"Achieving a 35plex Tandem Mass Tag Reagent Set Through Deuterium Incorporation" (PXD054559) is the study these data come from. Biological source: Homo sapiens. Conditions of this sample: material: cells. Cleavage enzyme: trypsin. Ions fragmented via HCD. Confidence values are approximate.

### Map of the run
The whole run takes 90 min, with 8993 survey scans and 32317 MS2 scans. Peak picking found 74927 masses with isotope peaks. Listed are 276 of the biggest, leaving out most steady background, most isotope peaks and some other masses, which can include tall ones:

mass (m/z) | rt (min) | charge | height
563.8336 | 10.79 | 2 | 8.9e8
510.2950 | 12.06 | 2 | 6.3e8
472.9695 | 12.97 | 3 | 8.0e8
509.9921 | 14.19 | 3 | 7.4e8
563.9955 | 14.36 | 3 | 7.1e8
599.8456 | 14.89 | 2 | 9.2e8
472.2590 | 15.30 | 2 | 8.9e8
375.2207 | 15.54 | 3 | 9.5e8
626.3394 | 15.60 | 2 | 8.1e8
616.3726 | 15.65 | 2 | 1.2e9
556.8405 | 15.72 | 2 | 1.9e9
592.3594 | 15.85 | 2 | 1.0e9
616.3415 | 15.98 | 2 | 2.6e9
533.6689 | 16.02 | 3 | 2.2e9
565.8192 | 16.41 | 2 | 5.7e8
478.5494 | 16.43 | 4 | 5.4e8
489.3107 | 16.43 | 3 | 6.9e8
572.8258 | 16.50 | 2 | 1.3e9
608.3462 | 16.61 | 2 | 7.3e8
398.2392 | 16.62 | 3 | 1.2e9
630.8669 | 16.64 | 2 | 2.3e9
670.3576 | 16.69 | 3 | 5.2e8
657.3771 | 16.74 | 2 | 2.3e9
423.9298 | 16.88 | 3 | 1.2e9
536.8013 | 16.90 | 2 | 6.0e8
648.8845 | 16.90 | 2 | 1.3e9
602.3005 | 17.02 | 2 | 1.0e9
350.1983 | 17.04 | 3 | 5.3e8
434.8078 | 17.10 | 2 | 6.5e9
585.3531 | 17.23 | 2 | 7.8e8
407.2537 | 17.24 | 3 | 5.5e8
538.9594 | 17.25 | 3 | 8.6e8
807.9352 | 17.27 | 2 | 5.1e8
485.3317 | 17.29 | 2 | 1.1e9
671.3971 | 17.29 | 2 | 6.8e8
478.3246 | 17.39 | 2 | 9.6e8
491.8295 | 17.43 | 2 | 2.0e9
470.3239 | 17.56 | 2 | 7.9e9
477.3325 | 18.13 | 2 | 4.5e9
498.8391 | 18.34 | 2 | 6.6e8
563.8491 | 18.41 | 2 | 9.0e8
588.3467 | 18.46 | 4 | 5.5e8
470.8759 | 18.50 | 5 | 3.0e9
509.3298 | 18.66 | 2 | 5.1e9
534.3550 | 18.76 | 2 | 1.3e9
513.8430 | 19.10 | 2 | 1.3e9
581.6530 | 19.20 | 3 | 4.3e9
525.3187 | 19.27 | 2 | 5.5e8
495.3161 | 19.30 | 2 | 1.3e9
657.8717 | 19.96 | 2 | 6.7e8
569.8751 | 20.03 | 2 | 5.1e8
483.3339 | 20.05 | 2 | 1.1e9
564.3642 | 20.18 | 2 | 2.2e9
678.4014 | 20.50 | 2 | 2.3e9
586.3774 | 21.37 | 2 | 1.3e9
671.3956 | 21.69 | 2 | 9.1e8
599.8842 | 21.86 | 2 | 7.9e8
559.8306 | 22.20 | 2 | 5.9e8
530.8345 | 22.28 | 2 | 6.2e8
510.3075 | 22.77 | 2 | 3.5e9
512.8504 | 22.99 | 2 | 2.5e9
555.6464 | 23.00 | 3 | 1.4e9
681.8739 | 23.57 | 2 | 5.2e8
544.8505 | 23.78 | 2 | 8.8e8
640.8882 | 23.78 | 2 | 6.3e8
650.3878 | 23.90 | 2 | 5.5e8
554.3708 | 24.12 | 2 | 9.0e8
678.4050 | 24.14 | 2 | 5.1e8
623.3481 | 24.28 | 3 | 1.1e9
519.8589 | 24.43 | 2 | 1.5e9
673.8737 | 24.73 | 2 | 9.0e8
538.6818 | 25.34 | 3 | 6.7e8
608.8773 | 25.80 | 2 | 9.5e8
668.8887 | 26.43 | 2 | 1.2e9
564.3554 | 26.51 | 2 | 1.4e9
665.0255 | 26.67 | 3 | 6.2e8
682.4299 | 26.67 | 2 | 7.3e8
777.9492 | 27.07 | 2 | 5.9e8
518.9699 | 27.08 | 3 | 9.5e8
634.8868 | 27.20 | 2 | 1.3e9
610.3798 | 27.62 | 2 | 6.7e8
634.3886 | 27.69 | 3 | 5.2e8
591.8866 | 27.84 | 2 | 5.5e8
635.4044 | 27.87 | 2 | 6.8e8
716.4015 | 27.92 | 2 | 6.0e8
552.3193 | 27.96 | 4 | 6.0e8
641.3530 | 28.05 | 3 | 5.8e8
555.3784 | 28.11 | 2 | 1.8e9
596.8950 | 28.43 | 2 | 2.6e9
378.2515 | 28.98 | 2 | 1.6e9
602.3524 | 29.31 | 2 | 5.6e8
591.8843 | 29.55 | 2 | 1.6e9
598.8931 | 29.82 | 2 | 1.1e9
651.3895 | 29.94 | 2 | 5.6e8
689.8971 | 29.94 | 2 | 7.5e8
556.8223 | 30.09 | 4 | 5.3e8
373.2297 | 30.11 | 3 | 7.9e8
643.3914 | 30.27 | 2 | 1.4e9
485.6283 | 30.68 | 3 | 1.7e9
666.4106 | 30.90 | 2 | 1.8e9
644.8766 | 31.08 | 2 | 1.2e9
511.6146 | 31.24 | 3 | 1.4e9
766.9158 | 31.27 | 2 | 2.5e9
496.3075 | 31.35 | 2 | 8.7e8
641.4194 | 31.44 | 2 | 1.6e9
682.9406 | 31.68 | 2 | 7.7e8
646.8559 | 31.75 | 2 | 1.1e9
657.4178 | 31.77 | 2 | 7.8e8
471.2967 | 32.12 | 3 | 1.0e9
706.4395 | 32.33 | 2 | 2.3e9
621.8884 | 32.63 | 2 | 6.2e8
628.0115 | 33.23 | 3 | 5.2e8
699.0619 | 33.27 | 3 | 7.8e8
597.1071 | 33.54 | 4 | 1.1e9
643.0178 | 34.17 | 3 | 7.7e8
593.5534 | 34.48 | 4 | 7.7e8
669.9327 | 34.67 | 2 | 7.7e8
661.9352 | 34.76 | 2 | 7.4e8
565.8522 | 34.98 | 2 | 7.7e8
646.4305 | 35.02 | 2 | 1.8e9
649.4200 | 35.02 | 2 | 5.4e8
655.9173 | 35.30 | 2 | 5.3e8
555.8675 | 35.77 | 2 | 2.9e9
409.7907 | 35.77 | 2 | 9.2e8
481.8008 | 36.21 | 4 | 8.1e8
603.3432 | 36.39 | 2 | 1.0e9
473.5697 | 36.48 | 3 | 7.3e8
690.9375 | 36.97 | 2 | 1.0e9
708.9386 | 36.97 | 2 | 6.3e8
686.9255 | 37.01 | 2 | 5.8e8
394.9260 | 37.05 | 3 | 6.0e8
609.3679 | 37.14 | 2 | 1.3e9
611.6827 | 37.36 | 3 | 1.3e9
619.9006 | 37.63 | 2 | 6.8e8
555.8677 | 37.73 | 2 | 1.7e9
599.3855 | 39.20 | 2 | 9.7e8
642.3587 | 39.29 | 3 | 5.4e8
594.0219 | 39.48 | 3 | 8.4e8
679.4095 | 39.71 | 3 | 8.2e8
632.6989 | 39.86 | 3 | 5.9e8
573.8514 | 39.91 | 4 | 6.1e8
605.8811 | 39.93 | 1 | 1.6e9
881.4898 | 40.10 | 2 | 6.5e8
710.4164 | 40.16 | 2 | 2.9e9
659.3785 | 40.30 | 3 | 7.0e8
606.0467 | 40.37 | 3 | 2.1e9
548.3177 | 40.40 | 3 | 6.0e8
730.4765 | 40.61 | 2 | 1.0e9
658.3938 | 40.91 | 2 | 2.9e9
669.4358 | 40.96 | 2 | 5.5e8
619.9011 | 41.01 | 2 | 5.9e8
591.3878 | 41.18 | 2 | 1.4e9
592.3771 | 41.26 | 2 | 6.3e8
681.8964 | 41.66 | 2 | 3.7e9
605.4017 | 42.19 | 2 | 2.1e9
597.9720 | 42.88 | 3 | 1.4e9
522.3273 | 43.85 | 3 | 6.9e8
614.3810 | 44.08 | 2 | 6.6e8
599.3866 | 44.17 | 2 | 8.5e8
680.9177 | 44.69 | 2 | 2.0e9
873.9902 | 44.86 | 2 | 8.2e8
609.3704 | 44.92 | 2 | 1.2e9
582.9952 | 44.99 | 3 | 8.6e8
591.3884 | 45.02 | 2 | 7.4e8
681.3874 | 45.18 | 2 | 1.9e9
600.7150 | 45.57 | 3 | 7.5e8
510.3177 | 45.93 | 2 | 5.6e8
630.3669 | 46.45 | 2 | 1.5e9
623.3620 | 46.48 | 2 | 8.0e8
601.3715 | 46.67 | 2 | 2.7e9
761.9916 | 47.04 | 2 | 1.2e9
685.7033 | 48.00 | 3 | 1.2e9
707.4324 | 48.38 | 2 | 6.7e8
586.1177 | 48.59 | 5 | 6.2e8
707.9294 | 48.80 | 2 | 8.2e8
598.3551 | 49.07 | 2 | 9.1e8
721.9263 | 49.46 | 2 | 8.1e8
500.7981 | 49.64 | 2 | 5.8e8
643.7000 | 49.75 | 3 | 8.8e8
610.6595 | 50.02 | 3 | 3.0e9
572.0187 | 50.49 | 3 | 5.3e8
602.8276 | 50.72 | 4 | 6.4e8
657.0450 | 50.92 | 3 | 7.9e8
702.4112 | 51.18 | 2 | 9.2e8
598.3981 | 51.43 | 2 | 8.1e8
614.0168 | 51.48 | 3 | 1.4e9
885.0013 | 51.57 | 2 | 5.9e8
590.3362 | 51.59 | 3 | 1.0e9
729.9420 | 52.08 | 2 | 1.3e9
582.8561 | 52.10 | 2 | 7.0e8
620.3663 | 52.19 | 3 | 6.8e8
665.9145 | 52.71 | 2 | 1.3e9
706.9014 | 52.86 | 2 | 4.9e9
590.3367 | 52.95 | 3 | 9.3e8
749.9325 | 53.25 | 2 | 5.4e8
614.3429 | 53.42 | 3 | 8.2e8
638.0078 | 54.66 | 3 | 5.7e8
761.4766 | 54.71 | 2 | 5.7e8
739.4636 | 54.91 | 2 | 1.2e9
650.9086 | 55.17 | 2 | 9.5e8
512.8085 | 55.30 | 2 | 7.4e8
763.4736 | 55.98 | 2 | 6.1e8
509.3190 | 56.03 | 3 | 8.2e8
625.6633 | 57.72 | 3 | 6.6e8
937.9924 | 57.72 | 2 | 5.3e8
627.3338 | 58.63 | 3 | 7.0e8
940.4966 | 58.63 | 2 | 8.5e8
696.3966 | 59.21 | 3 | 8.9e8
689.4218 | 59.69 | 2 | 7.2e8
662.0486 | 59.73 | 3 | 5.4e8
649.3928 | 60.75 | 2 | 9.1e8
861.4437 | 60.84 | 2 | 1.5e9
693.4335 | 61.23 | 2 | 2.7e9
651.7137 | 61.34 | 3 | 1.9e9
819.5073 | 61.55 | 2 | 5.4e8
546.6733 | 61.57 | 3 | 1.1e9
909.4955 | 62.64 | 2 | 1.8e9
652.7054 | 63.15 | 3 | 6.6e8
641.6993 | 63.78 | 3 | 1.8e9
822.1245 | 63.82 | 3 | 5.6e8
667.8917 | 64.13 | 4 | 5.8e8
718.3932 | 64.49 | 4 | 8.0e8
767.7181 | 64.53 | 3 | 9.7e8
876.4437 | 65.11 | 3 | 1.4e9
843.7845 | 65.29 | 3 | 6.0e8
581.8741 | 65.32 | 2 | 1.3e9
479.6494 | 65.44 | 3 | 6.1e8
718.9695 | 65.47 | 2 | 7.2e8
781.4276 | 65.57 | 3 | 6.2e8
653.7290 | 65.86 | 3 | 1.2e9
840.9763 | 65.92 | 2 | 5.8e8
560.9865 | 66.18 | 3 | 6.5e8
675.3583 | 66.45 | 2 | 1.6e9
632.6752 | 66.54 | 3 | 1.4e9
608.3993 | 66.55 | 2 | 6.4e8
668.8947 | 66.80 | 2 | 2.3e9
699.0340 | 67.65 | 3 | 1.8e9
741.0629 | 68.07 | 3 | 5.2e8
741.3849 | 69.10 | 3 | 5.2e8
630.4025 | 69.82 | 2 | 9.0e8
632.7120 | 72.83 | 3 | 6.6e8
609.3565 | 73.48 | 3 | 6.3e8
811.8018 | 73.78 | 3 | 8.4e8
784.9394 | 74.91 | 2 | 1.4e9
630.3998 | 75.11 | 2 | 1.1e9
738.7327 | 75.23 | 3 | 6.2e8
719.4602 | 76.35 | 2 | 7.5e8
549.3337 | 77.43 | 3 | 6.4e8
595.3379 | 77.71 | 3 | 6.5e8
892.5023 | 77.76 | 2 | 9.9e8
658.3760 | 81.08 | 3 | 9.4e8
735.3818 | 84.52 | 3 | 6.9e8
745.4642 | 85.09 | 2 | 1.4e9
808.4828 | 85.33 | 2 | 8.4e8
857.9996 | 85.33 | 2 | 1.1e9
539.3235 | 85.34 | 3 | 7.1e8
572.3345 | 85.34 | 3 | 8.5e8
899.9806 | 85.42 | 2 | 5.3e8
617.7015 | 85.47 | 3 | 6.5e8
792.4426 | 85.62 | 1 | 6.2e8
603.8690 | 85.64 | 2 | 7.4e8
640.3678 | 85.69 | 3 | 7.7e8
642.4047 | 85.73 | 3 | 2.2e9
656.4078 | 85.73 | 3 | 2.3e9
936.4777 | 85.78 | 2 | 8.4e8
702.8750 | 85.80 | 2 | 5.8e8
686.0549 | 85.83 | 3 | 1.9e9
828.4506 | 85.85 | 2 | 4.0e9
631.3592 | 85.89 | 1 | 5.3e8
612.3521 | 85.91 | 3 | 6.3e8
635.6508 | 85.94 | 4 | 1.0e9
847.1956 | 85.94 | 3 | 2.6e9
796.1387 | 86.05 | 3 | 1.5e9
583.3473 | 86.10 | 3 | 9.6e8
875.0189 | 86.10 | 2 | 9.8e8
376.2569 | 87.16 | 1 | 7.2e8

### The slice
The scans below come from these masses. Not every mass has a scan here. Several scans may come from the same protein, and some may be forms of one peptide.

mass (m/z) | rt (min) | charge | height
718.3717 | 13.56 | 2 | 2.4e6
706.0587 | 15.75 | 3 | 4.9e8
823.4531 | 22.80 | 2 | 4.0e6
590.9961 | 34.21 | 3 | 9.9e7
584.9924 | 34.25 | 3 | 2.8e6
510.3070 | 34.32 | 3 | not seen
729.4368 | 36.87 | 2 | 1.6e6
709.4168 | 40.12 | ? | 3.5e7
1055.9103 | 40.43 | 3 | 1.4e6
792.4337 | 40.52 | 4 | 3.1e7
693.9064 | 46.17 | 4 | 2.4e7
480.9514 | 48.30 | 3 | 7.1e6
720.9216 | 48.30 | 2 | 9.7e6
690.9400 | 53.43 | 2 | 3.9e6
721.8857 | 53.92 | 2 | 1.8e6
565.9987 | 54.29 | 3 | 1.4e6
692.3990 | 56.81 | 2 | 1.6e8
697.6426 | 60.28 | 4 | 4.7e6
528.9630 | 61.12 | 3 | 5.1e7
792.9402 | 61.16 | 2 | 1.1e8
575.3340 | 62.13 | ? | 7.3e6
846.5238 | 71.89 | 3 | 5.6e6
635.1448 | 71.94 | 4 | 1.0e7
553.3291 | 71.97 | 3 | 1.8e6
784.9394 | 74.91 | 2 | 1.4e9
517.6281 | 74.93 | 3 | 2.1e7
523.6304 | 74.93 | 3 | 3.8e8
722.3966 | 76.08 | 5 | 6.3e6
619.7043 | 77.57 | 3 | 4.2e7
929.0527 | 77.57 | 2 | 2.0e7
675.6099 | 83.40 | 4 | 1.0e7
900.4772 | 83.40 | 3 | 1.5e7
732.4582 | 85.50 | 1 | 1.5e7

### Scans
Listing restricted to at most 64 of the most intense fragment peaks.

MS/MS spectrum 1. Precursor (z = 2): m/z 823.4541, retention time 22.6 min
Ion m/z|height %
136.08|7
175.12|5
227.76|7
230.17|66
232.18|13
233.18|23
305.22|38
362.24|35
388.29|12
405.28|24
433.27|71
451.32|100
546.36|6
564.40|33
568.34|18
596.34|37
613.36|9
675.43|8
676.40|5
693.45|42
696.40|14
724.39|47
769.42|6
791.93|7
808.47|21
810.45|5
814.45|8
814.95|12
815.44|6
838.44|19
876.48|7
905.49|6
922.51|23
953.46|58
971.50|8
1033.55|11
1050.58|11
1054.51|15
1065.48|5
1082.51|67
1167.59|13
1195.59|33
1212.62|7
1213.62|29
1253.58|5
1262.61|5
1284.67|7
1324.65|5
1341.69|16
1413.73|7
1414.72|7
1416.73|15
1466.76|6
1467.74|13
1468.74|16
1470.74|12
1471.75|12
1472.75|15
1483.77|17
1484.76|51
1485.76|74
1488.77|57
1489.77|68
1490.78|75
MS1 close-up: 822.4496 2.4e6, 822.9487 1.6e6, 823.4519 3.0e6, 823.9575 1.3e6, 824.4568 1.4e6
Fragment assignments: y1 (451.32), y2 (564.40), y3 (693.45), y4 (808.47), y5 (922.51), y6 (1050.58), y8 (1284.67), b1 (362.24), b2 (433.27), b3 (596.34), b4 (724.39), b5 (838.44), b6 (953.46), b7 (1082.51), b8 (1195.59), y3-H2O (675.43), y5-NH3 (905.49), y6-NH3 (1033.55), b7-NH3 (1065.48), a2 (405.28), a3 (568.34), a4 (696.40), a5 (810.45), a7 (1054.51), a8 (1167.59), p-H2O++ (814.45), p-NH3++ (814.95), imm. Y (136.08), whole tag (305.22)
Possible peptides:
1. (+304.21)-GAYQNN(+0.98)EIK(+304.21) (99%)

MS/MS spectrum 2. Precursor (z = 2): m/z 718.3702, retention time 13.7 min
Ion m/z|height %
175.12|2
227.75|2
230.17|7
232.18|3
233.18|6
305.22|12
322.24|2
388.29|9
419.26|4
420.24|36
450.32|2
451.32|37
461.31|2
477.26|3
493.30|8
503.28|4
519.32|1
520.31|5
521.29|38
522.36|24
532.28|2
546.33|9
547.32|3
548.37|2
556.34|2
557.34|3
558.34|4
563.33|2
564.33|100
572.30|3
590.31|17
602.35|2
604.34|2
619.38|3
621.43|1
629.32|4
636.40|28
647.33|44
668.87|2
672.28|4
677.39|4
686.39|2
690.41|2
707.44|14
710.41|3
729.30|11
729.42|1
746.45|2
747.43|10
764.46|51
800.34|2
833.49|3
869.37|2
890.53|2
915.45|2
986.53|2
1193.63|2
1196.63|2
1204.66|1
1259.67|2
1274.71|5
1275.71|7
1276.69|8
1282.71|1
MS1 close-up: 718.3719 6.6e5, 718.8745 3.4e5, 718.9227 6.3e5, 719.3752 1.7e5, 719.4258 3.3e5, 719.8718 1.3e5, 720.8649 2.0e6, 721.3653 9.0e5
Fragment assignments: y1 (451.32), y2 (522.36), y3 (636.40), y4 (707.44), y5 (764.46), y6 (915.45), b1 (420.24), b2 (521.29), b3 (672.28), b4 (729.30), b5 (800.34), y3-NH3 (619.38), y4-NH3 (690.41), y5-NH3 (747.43), b2-H2O (503.28), a2 (493.30), whole tag (305.22)
Possible peptides:
1. (+304.21)-DTC(+47.98)GANAK(+304.21) (90%)

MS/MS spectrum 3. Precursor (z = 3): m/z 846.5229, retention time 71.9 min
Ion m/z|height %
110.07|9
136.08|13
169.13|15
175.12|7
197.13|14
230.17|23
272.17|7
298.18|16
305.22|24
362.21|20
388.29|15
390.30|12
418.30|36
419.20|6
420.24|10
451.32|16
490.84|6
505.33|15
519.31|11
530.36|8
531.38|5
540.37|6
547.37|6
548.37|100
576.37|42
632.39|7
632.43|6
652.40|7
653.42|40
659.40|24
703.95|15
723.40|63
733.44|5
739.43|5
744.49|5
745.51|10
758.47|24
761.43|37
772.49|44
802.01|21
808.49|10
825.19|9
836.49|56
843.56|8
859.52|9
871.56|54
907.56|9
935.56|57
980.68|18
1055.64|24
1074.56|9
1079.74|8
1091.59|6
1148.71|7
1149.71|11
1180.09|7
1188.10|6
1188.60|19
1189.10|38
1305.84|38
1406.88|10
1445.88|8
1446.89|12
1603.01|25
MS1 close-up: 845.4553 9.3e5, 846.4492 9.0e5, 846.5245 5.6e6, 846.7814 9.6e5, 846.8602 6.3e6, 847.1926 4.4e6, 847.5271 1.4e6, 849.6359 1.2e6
Fragment assignments: y1 (451.32), y2 (548.37), y3 (980.68), y3++ (490.84), y4 (1079.74), y4++ (540.37), y6 (1305.84), y6++ (653.42), y7 (1406.88), y7++ (703.95), y9 (1603.01), y9++ (802.01), b1 (418.30), b2 (505.33), b3 (576.37), b4 (723.40), b5 (836.49), b6 (935.56), y2-H2O (530.36), b4-CH4SO (659.40), b5-CH4SO (772.49), b6-CH4SO (871.56), a1 (390.30), a5 (808.49), a6 (907.56), p-CH4SO+++ (825.19), VP-CO internal (169.13), VP internal (197.13), PVT internal (298.18), SAM(+15.99)L internal (419.20), PEVK(+304.21) internal (758.47), whole tag (305.22)
Possible peptides:
1. (+304.21)-LSAM(+15.99)LVPVTPEVK(+304.21)PK(+304.21) (99%)

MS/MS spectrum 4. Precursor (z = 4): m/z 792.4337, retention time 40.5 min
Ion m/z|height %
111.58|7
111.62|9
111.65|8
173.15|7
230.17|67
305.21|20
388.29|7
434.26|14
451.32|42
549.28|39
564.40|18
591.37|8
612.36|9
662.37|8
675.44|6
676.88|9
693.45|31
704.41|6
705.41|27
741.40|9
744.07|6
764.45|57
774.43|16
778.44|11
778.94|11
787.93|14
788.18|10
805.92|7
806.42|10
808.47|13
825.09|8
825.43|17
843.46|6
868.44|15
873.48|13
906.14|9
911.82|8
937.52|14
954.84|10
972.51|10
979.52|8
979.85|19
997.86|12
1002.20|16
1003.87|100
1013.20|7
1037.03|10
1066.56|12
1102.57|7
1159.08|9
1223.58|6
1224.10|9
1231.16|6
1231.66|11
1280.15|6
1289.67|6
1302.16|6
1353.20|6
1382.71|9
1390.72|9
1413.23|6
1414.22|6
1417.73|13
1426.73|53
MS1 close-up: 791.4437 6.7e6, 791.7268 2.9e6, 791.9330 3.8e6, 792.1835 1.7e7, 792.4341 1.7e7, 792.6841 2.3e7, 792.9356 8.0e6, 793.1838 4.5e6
Fragment assignments: y1 (451.32), y2 (564.40), y3 (693.45), y4 (808.47), y5 (937.52), y6 (1066.56), y8++ (778.44), b1 (434.26), b2 (549.28), b3 (662.37), b5++ (612.36), b6++ (676.88), b7++ (741.40), b8++ (805.92), b13+++ (825.09), y3-H2O (675.44), b9-H2O++ (825.43), p-NH3++++ (787.93), K(+304.21)EED internal (806.42), whole tag (305.21), y8++ isotope (778.94), p-NH3++++ isotope (788.18)
Possible peptides:
1. (+304.21)-EDLK(+304.21)EEEEGK(+304.21)EEDEIK(+304.21) as its M+1 isotope (99%)

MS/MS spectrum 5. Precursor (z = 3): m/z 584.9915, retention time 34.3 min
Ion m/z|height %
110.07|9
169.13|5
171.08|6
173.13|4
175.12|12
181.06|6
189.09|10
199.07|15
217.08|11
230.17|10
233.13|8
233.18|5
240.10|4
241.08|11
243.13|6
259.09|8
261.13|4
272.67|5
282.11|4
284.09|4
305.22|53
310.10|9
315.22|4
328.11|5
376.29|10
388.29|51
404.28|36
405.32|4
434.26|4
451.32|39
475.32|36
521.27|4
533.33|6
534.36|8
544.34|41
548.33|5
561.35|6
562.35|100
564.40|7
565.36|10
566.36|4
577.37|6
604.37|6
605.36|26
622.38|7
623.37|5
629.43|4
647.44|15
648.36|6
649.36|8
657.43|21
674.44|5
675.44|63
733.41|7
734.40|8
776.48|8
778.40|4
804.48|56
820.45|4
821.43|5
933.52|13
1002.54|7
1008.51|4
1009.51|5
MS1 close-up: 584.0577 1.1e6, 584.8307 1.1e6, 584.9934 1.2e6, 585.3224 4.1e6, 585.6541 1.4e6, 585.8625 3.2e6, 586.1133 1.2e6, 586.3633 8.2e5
Fragment assignments: y1 (451.32), y2 (565.36), y3 (622.38), y5 (820.45), b1 (404.28), b2 (475.32), b3 (562.35), b4 (675.44), b5 (804.48), b6 (933.52), b7 (1002.54), y2-NH3 (548.33), y3-H2O (604.37), y3-NH3 (605.36), y4-H2O (733.41), y4-NH3 (734.40), b3-H2O (544.34), b4-H2O (657.43), a1 (376.29), a3 (534.36), a4 (647.44), a5 (776.48), ES(-18.01)-CO internal (171.08), ES(-18.01)-H2O internal (181.06), ES(-18.01) internal (199.07), EE-H2O internal (241.08), LE internal (243.13), EE internal (259.09), EES(-18.01)-H2O internal (310.10), EES(-18.01) internal (328.11), whole tag (305.22)
Possible peptides:
1. (+304.21)-VASLEES(-18.01)EGNK(+304.21) (65%)
2. (+304.21)-VASLEESE(-18.01)GNK(+304.21) (25%)
Same sequence; the site is what is uncertain.

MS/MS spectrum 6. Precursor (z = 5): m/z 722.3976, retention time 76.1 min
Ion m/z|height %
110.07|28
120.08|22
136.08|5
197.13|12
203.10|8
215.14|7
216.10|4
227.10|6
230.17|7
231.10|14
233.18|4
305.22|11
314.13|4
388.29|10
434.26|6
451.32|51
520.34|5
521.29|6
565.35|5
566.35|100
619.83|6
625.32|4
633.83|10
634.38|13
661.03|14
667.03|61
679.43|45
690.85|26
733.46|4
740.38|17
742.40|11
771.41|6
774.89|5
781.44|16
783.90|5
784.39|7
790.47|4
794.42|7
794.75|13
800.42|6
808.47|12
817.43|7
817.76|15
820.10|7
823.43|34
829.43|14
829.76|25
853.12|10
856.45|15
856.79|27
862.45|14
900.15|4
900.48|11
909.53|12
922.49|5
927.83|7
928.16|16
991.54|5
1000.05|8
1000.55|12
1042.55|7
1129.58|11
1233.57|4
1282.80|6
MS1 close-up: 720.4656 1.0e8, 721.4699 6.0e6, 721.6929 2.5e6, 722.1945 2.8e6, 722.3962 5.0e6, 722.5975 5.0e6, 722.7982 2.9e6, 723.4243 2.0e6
Fragment assignments: y1 (451.32), y2 (566.35), y3 (679.43), y4 (808.47), y5 (909.53), b1 (434.26), b2 (521.29), b3 (634.38), b4 (781.44), b6 (1042.55), b7 (1129.58), b8++ (633.83), b9++ (690.85), b10++ (740.38), b11++ (783.90), b12++ (1000.05), b12+++ (667.03), b14+++ (742.40), b15+++ (771.41), b16+++ (800.42), b17+++ (829.43), b18+++ (862.45), b19+++ (900.15), y4-H2O (790.47), b11-H2O++ (774.89), b12-NH3++ (991.54), LT-H2O internal (197.13), TE-CO internal (203.10), LT internal (215.14), PE internal (227.10), TE internal (231.10), PES internal (314.13), SK(+304.21) internal (520.34), imm. H (110.07), imm. F (120.08), whole tag (305.22), b11++ isotope (784.39), b17+++ isotope (829.76), b19+++ isotope (900.48), b12++ isotope (1000.55)
Possible peptides:
1. (+304.21)-ESIFFNSHNVSK(+304.21)PESSSVLTELDK(+304.21) as its M+1 isotope (99%)

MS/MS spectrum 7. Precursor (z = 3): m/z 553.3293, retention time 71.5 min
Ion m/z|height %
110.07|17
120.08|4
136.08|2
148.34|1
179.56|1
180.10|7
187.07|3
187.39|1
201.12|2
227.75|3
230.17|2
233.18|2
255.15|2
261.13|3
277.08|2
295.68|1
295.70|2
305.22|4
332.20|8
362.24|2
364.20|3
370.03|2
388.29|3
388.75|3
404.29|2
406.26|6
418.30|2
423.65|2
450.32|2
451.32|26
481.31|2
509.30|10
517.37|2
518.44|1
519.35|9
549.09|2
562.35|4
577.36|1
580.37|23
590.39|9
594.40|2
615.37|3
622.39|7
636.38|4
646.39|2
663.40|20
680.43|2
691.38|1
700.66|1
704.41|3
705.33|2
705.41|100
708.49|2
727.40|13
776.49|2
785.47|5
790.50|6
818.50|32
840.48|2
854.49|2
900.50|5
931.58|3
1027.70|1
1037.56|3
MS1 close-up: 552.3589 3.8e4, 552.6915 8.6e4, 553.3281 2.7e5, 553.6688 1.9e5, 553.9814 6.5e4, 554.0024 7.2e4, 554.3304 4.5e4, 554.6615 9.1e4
Fragment assignments: y1 (451.32), y2 (580.37), y3 (727.40), y3++ (364.20), y4 (840.48), b1 (406.26), b2 (519.35), b3 (590.39), b4 (705.41), b5 (818.50), b6 (931.58), y2-H2O (562.35), y3-CH4SO (663.40), y3-CH4SO++ (332.20), y4-CH4SO (776.49), a5 (790.50), AD internal (187.07), IM(+15.99) internal (261.13), M(+15.99)E internal (277.08), whole tag (305.22)
Possible peptides:
1. (+304.21)-TLADIIM(+15.99)EK(+304.21) (99%)

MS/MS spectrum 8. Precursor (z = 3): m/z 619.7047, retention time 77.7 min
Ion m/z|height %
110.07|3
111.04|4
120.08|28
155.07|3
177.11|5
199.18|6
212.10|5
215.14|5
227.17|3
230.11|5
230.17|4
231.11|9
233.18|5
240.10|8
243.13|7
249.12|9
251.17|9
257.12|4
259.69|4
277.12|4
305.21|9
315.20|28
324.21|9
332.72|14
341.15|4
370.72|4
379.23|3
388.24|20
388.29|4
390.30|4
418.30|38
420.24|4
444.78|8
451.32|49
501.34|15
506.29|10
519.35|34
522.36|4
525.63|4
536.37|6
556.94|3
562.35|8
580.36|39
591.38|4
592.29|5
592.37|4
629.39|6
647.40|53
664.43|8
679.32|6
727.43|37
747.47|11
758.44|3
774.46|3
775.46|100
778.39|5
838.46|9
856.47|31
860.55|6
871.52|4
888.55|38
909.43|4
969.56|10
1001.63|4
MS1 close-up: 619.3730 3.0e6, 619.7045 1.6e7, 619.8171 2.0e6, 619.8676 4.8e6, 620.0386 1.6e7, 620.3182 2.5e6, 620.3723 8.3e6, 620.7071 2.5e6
Fragment assignments: y1 (451.32), y2 (580.36), y3 (727.43), y4 (856.47), y5 (969.56), b1 (418.30), b2 (519.35), b3 (647.40), b4 (775.46), b5 (888.55), b6 (1001.63), y2-H2O (562.35), y4-H2O (838.46), b2-H2O (501.34), b3-H2O (629.39), b4-NH3 (758.44), b5-NH3 (871.52), a1 (390.30), a4 (747.47), a5 (860.55), LI-CO internal (199.18), TQ-H2O internal (212.10), IE-CO internal (215.14), LI internal (227.17), TQ internal (230.11), IE internal (243.13), EF-CO internal (249.12), QQ internal (257.12), EF internal (277.12), imm. F (120.08), whole tag (305.21)
Possible peptides:
1. (+304.21)-LTQQLIEFEK(+304.21) (99%)

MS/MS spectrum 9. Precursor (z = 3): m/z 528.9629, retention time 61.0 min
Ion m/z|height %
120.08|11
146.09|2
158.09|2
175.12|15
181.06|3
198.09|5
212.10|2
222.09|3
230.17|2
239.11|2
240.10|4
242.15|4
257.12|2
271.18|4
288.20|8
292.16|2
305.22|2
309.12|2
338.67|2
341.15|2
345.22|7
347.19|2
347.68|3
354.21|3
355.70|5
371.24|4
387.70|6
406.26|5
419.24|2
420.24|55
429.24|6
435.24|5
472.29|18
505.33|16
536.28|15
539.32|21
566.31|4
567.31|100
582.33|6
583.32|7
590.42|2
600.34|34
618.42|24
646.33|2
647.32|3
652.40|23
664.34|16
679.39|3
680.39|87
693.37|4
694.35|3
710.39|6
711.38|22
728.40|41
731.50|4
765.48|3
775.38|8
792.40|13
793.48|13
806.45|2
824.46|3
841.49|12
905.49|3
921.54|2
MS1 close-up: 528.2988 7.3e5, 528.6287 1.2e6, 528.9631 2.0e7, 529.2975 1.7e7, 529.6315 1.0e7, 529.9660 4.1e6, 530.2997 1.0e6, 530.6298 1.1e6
Fragment assignments: y1 (175.12), y2 (288.20), y3 (435.24), y4 (536.28), y5 (664.34), y6 (792.40), y7 (905.49), y9++ (583.32), b1 (420.24), b2 (567.31), b3 (680.39), b4 (793.48), b5 (921.54), y1-NH3 (158.09), y2-NH3 (271.18), y3-CH4SO (371.24), y4-CH4SO (472.29), y5-CH4SO (600.34), y5-H2O (646.33), y5-NH3 (647.32), y6-CH4SO (728.40), y6-NH3 (775.38), y6-H2O++ (387.70), y7-CH4SO (841.49), a2 (539.32), a3 (652.40), a4 (765.48), LQ internal (242.15), QQ internal (257.12), imm. F (120.08), whole tag (305.22)
Possible peptides:
1. (+304.21)-DFLLQQTM(+15.99)LR (99%)

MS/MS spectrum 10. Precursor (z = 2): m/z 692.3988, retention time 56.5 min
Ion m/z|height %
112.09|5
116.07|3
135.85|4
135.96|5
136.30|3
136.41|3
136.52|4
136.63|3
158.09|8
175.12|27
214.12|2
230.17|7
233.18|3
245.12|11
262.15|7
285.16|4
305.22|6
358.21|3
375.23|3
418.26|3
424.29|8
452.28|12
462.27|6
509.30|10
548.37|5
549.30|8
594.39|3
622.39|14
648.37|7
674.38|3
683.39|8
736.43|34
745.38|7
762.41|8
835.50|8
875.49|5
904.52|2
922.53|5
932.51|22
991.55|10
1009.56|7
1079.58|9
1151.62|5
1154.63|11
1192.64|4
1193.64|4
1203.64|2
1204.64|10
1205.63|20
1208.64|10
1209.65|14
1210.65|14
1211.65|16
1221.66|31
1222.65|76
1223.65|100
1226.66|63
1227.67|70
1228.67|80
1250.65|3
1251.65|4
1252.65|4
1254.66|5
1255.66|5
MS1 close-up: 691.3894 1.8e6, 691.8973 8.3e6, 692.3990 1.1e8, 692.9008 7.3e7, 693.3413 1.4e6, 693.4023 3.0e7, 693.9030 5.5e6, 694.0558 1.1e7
Fragment assignments: y1 (175.12), y2 (262.15), y3 (375.23), y4 (462.27), y5 (549.30), y6 (648.37), y7 (762.41), y8 (875.49), y9 (932.51), b1 (452.28), b2 (509.30), b3 (622.39), b4 (736.43), b5 (835.50), b6 (922.53), b7 (1009.56), y1-NH3 (158.09), y2-NH3 (245.12), y3-NH3 (358.21), y7-NH3 (745.38), b6-H2O (904.52), b7-H2O (991.55), a1 (424.29), a3 (594.39), p-H2O++ (683.39), GLN internal (285.16), imm. R-NH3 (112.09), whole tag (305.22)
Possible peptides:
1. (+304.21)-FGLNVSSISR (99%)

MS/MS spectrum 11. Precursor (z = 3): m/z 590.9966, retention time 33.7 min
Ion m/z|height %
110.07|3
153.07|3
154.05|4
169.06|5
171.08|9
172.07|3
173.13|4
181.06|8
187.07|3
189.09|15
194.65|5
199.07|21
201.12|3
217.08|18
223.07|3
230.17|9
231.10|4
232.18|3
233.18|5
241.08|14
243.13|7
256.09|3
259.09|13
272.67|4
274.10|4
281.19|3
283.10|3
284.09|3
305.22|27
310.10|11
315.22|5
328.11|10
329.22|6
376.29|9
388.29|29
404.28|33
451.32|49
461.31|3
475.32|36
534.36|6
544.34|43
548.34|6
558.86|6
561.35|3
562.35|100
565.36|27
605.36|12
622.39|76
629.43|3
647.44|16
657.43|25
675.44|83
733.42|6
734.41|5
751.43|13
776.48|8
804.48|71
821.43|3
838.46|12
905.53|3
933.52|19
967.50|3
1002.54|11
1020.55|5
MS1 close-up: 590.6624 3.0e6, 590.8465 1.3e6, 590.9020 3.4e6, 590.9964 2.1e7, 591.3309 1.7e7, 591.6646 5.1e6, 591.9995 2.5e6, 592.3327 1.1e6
Fragment assignments: y1 (451.32), y2 (565.36), y3 (622.39), y4 (751.43), y5 (838.46), y6 (967.50), b1 (404.28), b2 (475.32), b3 (562.35), b4 (675.44), b5 (804.48), b6 (933.52), b7 (1020.55), y2-NH3 (548.34), y3-NH3 (605.36), y4-H2O (733.42), y4-NH3 (734.41), y5-NH3 (821.43), b3-H2O (544.34), b4-H2O (657.43), b7-H2O (1002.54), a1 (376.29), a3 (534.36), a4 (647.44), a5 (776.48), a6 (905.53), EG-H2O internal (169.06), GN internal (172.07), SL-CO internal (173.13), EG internal (187.07), ES-CO internal (189.09), ES-H2O internal (199.07), SL internal (201.12), ES internal (217.08), EE-CO internal (231.10), EE-H2O internal (241.08), LE internal (243.13), SEG-H2O internal (256.09), EE internal (259.09), SEG internal (274.10), whole tag (305.22)
Possible peptides:
1. (+304.21)-VASLEESEGNK(+304.21) (99%)

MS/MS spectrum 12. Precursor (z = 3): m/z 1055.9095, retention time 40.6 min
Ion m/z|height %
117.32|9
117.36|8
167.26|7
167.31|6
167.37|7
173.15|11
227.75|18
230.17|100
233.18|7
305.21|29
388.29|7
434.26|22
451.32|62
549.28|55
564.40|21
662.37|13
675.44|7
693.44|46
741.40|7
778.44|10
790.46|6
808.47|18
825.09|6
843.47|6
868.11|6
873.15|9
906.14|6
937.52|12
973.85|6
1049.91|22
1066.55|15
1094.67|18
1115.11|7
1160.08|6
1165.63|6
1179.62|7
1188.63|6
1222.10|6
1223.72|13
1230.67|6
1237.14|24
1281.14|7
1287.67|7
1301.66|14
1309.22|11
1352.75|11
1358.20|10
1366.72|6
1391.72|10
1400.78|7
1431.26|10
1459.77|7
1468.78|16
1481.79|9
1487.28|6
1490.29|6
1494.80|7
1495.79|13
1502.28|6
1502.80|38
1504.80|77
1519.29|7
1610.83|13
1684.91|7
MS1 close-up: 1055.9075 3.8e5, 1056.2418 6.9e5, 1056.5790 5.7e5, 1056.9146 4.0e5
Fragment assignments: y1 (451.32), y2 (564.40), y3 (693.44), y4 (808.47), y5 (937.52), y6 (1066.55), y8++ (778.44), y9 (1684.91), y14++ (1309.22), y14+++ (873.15), y15++ (1366.72), b1 (434.26), b2 (549.28), b3 (662.37), b4 (1094.67), b5 (1223.72), b6 (1352.75), b7 (1481.79), b7++ (741.40), b8 (1610.83), b11++ (1115.11), b12++ (1179.62), b13++ (1237.14), b14++ (1301.66), b15++ (1358.20), y3-H2O (675.44), y4-H2O (790.46), p-H2O+++ (1049.91), whole tag (305.21)
Possible peptides:
1. (+304.21)-EDLK(+304.21)EEEEGK(+304.21)EEDEIK(+304.21) (99%)

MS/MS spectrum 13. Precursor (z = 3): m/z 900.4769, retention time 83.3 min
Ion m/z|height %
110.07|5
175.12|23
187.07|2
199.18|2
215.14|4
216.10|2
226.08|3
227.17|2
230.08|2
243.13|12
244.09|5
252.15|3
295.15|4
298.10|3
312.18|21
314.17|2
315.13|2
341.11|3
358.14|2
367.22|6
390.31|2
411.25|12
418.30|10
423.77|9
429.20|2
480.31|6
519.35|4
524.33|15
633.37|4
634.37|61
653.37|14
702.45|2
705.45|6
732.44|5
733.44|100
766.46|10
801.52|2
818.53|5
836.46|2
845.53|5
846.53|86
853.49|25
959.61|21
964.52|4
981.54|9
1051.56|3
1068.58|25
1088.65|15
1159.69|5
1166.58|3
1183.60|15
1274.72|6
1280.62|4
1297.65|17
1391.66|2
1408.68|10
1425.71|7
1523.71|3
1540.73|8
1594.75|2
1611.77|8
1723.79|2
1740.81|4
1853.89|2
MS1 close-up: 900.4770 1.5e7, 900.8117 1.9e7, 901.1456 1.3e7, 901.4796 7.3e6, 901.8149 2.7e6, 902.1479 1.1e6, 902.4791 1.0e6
Fragment assignments: y1 (175.12), y2 (312.18), y3 (411.25), y4 (524.33), y5 (653.37), y6 (766.46), y7 (853.49), y8 (981.54), y9 (1068.58), y10 (1183.60), y11 (1297.65), y12 (1425.71), y13 (1540.73), y14 (1611.77), y15 (1740.81), y16 (1853.89), b1 (418.30), b2 (519.35), b3 (634.37), b4 (733.44), b5 (846.53), b6 (959.61), b7 (1088.65), b8 (1159.69), b9 (1274.72), y2-NH3 (295.15), y7-NH3 (836.46), y8-NH3 (964.52), y9-NH3 (1051.56), y10-NH3 (1166.58), y11-NH3 (1280.62), y12-NH3 (1408.68), y13-NH3 (1523.71), y14-NH3 (1594.75), y15-NH3 (1723.79), a1 (390.31), a4 (705.45), a5 (818.53), AD internal (187.07), IL-CO internal (199.18), LE-CO internal (215.14), SQ internal (216.10), IL internal (227.17), ND internal (230.08), LE internal (243.13), DQ internal (244.09), LEA internal (314.17), ADQ internal (315.13), DQN internal (358.14), LEAD internal (429.20), imm. H (110.07)
Possible peptides:
1. (+304.21)-LTDVILEADQNDSQSLELVHR (99%)

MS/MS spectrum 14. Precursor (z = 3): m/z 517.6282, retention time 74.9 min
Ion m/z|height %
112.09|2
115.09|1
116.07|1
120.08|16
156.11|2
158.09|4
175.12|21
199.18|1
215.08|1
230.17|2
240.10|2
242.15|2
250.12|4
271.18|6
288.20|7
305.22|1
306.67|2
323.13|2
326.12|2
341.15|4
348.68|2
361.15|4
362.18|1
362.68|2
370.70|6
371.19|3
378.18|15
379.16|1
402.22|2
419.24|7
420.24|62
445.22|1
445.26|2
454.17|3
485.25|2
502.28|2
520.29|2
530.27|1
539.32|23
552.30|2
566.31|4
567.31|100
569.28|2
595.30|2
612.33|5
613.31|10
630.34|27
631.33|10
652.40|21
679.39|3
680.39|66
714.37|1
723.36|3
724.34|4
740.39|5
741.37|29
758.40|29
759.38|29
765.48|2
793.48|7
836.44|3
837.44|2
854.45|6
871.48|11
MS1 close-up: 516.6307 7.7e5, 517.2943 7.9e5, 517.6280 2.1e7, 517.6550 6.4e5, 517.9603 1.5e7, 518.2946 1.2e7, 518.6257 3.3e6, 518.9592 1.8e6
Against scan 9, the neutral mass is about 34.00 Da lighter. Shared peaks include that scan's b1, b2, b3, b4, y1 and y2. Moved by the same mass: that scan's y4 to 502.28, y5 to 630.34, y6 to 758.40, y7 to 871.48.
Fragment assignments: y1 (175.12), y2 (288.20), y3 (419.24), y4 (502.28), y5 (630.34), y6 (758.40), y7 (871.48), b1 (420.24), b2 (567.31), b3 (680.39), b4 (793.48), y1-NH3 (158.09), y2-NH3 (271.18), y3-NH3 (402.22), y4-NH3 (485.25), y5-H2O (612.33), y5-NH3 (613.31), y5-H2O++ (306.67), y6-H2O (740.39), y6-NH3 (741.37), y6-H2O++ (370.70), y6-NH3++ (371.19), y7-NH3 (854.45), a2 (539.32), a3 (652.40), a4 (765.48), T(-18.01)M internal (215.08), LQ internal (242.15), imm. R-NH3 (112.09), imm. F (120.08), whole tag (305.22)
Possible peptides:
1. (+304.21)-DFLLQQT(-18.01)MLR (90%)

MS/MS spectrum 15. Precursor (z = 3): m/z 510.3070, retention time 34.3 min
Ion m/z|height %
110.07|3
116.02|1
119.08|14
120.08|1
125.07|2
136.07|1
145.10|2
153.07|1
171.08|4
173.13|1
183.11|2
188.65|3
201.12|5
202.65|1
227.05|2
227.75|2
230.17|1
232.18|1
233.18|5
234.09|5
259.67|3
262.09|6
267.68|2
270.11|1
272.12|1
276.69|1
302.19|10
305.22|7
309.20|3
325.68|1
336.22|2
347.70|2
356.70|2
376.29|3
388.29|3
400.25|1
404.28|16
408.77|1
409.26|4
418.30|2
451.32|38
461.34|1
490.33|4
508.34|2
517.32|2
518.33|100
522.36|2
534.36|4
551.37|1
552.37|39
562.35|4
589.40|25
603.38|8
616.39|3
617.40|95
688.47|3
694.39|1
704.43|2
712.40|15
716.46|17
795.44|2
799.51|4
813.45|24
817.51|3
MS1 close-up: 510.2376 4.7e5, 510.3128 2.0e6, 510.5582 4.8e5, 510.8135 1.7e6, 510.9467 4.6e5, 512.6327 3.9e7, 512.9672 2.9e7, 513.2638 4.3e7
Fragment assignments: y1 (451.32), y2 (552.37), y2++ (276.69), y3 (712.40), y3++ (356.70), y4 (813.45), b1 (404.28), b2 (518.33), b3 (617.40), b4 (716.46), b5 (817.51), y2-H2O (534.36), y2-H2O++ (267.68), y3-H2O (694.39), y3-H2O++ (347.70), y4-H2O (795.44), b5-H2O (799.51), a1 (376.29), a2 (490.33), a3 (589.40), a4 (688.47), VT-CO internal (173.13), VT-H2O internal (183.11), VT internal (201.12), TC(+57.02)-CO internal (234.09), TC(+57.02) internal (262.09), whole tag (305.22)
Possible peptides:
1. (+304.21)-VNVVTC(+57.02)TK(+304.21) (99%)

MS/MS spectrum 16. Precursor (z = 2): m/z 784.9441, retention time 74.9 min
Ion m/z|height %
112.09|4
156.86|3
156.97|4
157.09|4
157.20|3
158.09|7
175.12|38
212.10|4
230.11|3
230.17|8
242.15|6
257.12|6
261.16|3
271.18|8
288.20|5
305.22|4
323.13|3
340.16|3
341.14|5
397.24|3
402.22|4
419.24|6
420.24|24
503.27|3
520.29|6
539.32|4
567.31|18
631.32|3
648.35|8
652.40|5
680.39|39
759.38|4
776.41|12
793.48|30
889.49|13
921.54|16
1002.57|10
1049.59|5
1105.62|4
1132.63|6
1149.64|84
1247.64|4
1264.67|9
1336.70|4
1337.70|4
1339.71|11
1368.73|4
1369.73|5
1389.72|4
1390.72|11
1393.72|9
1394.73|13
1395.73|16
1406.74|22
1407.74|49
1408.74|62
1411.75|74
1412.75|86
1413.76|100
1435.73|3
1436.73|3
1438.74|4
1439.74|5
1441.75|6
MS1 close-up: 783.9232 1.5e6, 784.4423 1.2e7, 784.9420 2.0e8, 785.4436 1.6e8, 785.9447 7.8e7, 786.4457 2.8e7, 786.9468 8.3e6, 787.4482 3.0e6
Compared with scan 9, the neutral mass is about 15.99 Da lighter. Shared peaks include scan 9's b1, b2, b3, b4, b5, y1 and y2. Moved by the same mass: scan 9's y3 to 419.24, y4 to 520.29, y5 to 648.35, y6 to 776.41, y7 to 889.49.
Fragment assignments: y1 (175.12), y2 (288.20), y3 (419.24), y4 (520.29), y5 (648.35), y6 (776.41), y7 (889.49), y8 (1002.57), y9 (1149.64), b1 (420.24), b2 (567.31), b3 (680.39), b4 (793.48), b5 (921.54), b6 (1049.59), y1-NH3 (158.09), y2-NH3 (271.18), y3-NH3 (402.22), y4-NH3 (503.27), y5-NH3 (631.32), y6-NH3 (759.38), b7-H2O (1132.63), b8-NH3 (1264.67), a2 (539.32), a3 (652.40), imm. R-NH3 (112.09), whole tag (305.22)
Possible peptides:
1. (+304.21)-DFLLQQTMLR (99%)

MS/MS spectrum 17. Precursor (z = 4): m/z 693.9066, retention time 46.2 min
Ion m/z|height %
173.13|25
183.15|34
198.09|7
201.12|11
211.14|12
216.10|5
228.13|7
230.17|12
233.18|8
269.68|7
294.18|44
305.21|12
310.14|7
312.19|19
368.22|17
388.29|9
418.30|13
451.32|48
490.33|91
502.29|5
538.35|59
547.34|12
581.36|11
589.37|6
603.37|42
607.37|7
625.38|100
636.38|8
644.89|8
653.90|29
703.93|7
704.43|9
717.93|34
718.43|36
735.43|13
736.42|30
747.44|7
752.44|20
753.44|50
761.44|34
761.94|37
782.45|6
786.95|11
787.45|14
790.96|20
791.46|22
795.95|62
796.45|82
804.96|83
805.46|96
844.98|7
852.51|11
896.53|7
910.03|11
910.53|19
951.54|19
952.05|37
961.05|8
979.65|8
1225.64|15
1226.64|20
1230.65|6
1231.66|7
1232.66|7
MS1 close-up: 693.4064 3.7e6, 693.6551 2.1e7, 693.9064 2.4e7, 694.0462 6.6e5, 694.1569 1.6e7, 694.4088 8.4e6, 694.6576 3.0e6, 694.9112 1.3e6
Fragment assignments: y1 (451.32), y2 (538.35), y2++ (269.68), y3 (625.38), y4 (753.44), y5 (852.51), b1 (418.30), b2 (547.34), b3 (979.65), b3++ (490.33), b5++ (603.37), b6++ (653.90), b7++ (717.93), b8++ (761.44), b9++ (804.96), b11++ (910.03), y3-H2O (607.37), y4-H2O (735.43), y4-NH3 (736.42), y4-H2O++ (368.22), b6-H2O++ (644.89), b8-H2O++ (752.44), b9-H2O++ (795.95), b12-H2O++ (951.54), b12-NH3++ (952.05), TV-CO internal (173.13), PI-CO internal (183.15), QS-H2O internal (198.09), TV internal (201.12), PI internal (211.14), QS internal (216.10), VQ internal (228.13), PIT-H2O internal (294.18), PIT internal (312.19), whole tag (305.21), b7++ isotope (718.43), b8++ isotope (761.94), b9-H2O++ isotope (796.45), b9++ isotope (805.46), b11++ isotope (910.53)
Possible peptides:
1. (+304.21)-LEK(+304.21)PETQSSPITVQSSK(+304.21) as its M+1 isotope (99%)

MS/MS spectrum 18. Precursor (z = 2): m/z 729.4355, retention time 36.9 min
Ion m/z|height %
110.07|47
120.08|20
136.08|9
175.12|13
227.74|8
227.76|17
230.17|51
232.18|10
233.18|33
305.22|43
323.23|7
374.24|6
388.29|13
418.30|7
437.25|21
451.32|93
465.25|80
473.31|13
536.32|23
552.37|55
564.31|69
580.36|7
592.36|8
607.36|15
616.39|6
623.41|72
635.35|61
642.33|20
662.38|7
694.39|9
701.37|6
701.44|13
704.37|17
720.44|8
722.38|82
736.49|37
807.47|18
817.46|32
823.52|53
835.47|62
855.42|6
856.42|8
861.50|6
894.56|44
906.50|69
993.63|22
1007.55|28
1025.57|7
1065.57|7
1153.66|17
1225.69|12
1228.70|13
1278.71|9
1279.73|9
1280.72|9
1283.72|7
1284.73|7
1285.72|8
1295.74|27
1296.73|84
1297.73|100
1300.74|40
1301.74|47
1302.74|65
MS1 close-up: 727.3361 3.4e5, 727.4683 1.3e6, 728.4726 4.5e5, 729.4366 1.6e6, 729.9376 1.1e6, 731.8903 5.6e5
Fragment assignments: y1 (451.32), y2 (552.37), y3 (623.41), y4 (736.49), y5 (823.52), y6 (894.56), y7 (993.63), b1 (465.25), b2 (564.31), b3 (635.35), b4 (722.38), b5 (835.47), b6 (906.50), b7 (1007.55), b4-H2O (704.37), b5-H2O (817.46), a1 (437.25), a2 (536.32), a3 (607.36), a4 (694.39), a5 (807.47), p-H2O++ (720.44), whole tag (305.22)
Possible peptides:
1. (+304.21)-C(+57.02)VASLATK(+304.21) (99%)

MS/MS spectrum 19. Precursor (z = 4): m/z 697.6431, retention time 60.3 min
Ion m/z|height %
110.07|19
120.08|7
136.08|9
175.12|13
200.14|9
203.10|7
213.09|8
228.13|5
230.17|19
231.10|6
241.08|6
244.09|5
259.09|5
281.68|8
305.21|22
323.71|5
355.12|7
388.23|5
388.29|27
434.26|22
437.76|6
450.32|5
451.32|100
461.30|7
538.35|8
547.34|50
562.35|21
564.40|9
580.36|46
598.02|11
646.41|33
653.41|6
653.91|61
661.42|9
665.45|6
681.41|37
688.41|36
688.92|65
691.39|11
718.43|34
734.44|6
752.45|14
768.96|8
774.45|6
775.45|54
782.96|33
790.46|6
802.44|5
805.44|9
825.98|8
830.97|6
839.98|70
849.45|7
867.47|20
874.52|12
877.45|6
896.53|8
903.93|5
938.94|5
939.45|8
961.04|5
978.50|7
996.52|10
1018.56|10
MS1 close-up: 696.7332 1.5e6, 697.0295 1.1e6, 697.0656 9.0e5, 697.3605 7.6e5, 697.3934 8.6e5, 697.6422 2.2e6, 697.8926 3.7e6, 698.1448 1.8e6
Fragment assignments: y1 (451.32), y2 (580.36), y3 (681.41), y4 (752.45), y5 (867.47), y6 (996.52), b1 (434.26), b2 (547.34), b3 (646.41), b4 (775.45), b5 (874.52), b6++ (653.91), b7++ (718.43), b8++ (782.96), b9++ (839.98), b10++ (896.53), b11++ (961.04), b12++ (1018.56), y2-H2O (562.35), y2-H2O++ (281.68), y4-H2O (734.44), y6-H2O (978.50), b9-H2O++ (830.97), NI-CO internal (200.14), TE-CO internal (203.10), TE-H2O internal (213.09), NI internal (228.13), TE internal (231.10), EE-H2O internal (241.08), EN internal (244.09), EE internal (259.09), EVK(+304.21) internal (661.42), K(+304.21)EE internal (691.39), EVK(+304.21)E internal (790.46), K(+304.21)EEN internal (805.44), whole tag (305.21)
Possible peptides:
1. (+304.21)-EIVEVK(+304.21)EENIEDATEK(+304.21) (99%)

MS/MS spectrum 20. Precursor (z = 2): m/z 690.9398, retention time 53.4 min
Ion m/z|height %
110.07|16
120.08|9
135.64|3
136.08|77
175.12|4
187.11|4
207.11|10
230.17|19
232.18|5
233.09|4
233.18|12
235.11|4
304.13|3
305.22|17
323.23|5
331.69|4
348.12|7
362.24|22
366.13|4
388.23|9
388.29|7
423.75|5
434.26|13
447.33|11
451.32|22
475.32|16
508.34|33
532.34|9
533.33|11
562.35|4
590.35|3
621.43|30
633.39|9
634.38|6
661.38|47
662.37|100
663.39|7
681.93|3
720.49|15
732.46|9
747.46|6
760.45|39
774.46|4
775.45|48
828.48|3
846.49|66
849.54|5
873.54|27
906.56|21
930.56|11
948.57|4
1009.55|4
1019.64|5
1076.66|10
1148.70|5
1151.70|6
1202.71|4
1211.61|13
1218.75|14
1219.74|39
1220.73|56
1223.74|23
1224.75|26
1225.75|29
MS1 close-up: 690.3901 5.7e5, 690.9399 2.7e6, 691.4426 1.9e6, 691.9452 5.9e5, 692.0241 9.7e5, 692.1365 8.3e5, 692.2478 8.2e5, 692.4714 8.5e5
Fragment assignments: y1 (451.32), y2 (508.34), y3 (621.43), y4 (720.49), y5 (849.54), y6 (906.56), y7 (1019.64), b1 (362.24), b2 (475.32), b3 (532.34), b4 (661.38), b5 (760.45), b6 (873.54), b7 (930.56), a2 (447.33), a4 (633.39), a5 (732.46), p-H2O++ (681.93), whole tag (305.22)
Possible peptides:
1. (+304.21)-GIGEVLGK(+304.21) (99%)

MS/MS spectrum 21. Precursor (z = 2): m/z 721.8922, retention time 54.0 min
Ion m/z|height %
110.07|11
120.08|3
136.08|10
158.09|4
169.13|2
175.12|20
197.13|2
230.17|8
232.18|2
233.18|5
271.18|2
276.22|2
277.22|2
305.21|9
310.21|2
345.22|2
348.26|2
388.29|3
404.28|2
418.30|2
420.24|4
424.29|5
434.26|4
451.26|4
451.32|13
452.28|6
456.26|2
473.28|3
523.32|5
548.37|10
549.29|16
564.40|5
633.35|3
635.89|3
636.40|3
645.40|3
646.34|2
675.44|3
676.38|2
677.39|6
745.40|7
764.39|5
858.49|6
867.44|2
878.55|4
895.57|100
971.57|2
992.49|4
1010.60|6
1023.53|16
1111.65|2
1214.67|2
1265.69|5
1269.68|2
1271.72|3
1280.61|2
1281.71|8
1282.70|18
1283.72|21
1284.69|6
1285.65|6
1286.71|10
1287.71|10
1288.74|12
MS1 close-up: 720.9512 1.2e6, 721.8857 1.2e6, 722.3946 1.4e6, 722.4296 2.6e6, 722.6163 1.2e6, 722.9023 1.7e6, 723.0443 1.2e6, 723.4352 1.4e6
Fragment assignments: y1 (175.12), y3 (451.26), y7 (867.44), y9 (1023.53), b1 (420.24), b4 (633.35), b5 (764.39), b7 (992.49), y1-NH3 (158.09), y2-NH3 (271.18), imm. Y (136.08), whole tag (305.21)
Possible peptides:
1. (+304.21)-DGVGMVEYLR (90%)
Apparently also in the isolation window: (+304.21)-EDPVLLQGIR (2+), giving y3 (345.22), y4 (473.28), b2 (549.29), b3 (646.34), b4 (745.40), b5 (858.49), y8 (895.57), b6 (971.57), y9 (1010.60)

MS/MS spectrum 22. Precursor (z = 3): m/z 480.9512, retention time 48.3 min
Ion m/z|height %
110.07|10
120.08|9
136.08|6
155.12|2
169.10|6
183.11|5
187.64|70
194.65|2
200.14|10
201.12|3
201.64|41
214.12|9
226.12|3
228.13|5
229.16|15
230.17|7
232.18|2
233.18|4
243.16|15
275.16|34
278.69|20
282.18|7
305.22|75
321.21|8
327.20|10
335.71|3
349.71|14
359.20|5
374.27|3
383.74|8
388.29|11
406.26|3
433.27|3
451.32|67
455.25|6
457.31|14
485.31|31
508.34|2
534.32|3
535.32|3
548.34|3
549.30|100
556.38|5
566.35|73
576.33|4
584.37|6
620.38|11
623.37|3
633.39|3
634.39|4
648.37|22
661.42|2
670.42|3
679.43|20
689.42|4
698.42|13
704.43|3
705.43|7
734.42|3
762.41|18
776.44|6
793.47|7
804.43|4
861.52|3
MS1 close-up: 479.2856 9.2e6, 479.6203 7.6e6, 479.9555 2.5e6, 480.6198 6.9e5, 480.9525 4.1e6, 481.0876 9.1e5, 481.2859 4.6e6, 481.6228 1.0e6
Fragment assignments: y1 (451.32), y2 (566.35), y3 (679.43), y4 (793.47), b2 (549.30), b3 (648.37), b4 (762.41), y3-H2O (661.42), y4-NH3 (776.44), b2-CH4SO (485.31), b3-CH4SO (584.37), b4-CH4SO (698.42), a1 (374.27), a3 (620.38), a4 (734.42), VNL internal (327.20), whole tag (305.22)
Possible peptides:
1. (+304.21)-PM(+15.99)VNLDK(+304.21) (98%)

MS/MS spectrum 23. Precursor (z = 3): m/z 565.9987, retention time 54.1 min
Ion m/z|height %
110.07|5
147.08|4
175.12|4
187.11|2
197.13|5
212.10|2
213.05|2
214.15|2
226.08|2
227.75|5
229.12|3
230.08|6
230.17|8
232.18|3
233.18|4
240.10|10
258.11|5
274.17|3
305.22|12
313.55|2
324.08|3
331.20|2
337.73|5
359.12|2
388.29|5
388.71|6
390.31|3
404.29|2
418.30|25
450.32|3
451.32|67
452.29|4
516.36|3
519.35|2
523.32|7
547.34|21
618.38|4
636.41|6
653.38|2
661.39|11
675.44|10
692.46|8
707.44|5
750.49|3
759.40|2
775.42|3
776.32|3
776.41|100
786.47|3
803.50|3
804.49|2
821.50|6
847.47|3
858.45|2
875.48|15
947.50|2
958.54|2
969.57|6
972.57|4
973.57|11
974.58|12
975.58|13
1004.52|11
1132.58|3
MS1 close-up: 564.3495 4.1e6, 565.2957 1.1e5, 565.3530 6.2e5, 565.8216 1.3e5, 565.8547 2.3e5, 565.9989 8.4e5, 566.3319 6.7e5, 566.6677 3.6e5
Fragment assignments: y1 (451.32), y3 (692.46), y4 (821.50), b1 (418.30), b2 (547.34), b3 (661.39), b4 (776.41), b5 (875.48), b6 (1004.52), b7 (1132.58), y3-NH3 (675.44), y4-H2O (803.50), y4-NH3 (804.49), b5-NH3 (858.45), a1 (390.31), a2 (519.35), VE internal (229.12), ND internal (230.08), EQ-H2O internal (240.10), EQ internal (258.11), END internal (359.12), whole tag (305.22)
Possible peptides:
1. (+304.21)-LENDVEQLK(+304.21) (99%)

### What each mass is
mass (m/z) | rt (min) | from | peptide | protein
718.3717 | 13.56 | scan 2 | (+304.21)-DTC(+47.98)GANAK(+304.21) | BANF1
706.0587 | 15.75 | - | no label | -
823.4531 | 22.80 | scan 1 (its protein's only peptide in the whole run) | (+304.21)-GAYQNN(+0.98)EIK(+304.21) | APOB (rests on one peptide)
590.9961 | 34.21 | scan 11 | (+304.21)-VASLEESEGNK(+304.21) | CKAP4
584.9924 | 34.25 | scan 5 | (+304.21)-VASLEES(-18.01)EGNK(+304.21) (site uncertain) | CKAP4
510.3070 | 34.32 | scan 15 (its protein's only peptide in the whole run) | (+304.21)-VNVVTC(+57.02)TK(+304.21) | ST14 (rests on one peptide)
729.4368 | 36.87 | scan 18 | (+304.21)-C(+57.02)VASLATK(+304.21) | ITPK1
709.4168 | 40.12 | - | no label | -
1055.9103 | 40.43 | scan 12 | (+304.21)-EDLK(+304.21)EEEEGK(+304.21)EEDEIK(+304.21) | HMGN5
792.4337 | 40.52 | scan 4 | (+304.21)-EDLK(+304.21)EEEEGK(+304.21)EEDEIK(+304.21) as its M+1 isotope | HMGN5
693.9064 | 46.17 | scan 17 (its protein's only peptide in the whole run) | (+304.21)-LEK(+304.21)PETQSSPITVQSSK(+304.21) as its M+1 isotope | INTS12 (rests on one peptide)
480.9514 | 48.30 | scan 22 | (+304.21)-PM(+15.99)VNLDK(+304.21) | SARNP
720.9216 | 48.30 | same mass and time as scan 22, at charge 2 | (+304.21)-PM(+15.99)VNLDK(+304.21) | SARNP
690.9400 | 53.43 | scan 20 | (+304.21)-GIGEVLGK(+304.21) | BANF1
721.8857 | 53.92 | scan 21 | (+304.21)-DGVGMVEYLR | SRSF9
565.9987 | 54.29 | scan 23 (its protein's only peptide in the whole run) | (+304.21)-LENDVEQLK(+304.21) | PLEKHA7 (rests on one peptide)
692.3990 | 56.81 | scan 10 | (+304.21)-FGLNVSSISR | SARNP
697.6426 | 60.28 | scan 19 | (+304.21)-EIVEVK(+304.21)EENIEDATEK(+304.21) | HMGN5
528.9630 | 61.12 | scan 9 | (+304.21)-DFLLQQTM(+15.99)LR | GLO1
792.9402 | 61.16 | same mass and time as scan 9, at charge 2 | (+304.21)-DFLLQQTM(+15.99)LR | GLO1
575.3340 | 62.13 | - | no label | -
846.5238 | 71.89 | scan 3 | (+304.21)-LSAM(+15.99)LVPVTPEVK(+304.21)PK(+304.21) | HMGN5
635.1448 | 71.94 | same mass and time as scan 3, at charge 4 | (+304.21)-LSAM(+15.99)LVPVTPEVK(+304.21)PK(+304.21) | HMGN5
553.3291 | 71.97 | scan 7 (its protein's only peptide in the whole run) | (+304.21)-TLADIIM(+15.99)EK(+304.21) | BYSL (rests on one peptide)
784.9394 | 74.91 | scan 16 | (+304.21)-DFLLQQTMLR | GLO1
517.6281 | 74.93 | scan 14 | (+304.21)-DFLLQQT(-18.01)MLR | GLO1
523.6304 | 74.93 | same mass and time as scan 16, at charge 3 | (+304.21)-DFLLQQTMLR | GLO1
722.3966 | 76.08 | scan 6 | (+304.21)-ESIFFNSHNVSK(+304.21)PESSSVLTELDK(+304.21) as its M+1 isotope | ITPK1
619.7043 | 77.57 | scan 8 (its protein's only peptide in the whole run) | (+304.21)-LTQQLIEFEK(+304.21) | DNMBP (rests on one peptide)
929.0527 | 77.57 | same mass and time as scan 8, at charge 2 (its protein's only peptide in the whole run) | (+304.21)-LTQQLIEFEK(+304.21) | DNMBP (rests on one peptide)
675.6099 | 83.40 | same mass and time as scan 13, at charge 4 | (+304.21)-LTDVILEADQNDSQSLELVHR | ITPK1
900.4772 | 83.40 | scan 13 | (+304.21)-LTDVILEADQNDSQSLELVHR | ITPK1
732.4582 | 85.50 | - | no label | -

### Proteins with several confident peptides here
- Scans 2 and 20: 2 peptides of Barrier-to-autointegration factor (BANF1, O75531). These scans cover residues 25-32 and 65-72 of its 89 residues.
- Scans 3, 4, 12 and 19: 3 peptides of High mobility group nucleosome-binding domain-containing protein 5 (HMGN5, P82970). These scans cover residues 23-37, 96-111 and 254-269 of its 282 residues.
- Scans 6, 13 and 18: 3 peptides of Inositol-tetrakisphosphate 1-kinase (ITPK1, Q13572). These scans cover residues 60-80, 226-249 and 403-410 of its 414 residues.
- Scans 10 and 22: 2 peptides of SAP domain-containing ribonucleoprotein (SARNP, P82979). These scans cover residues 143-149 and 157-166 of its 210 residues.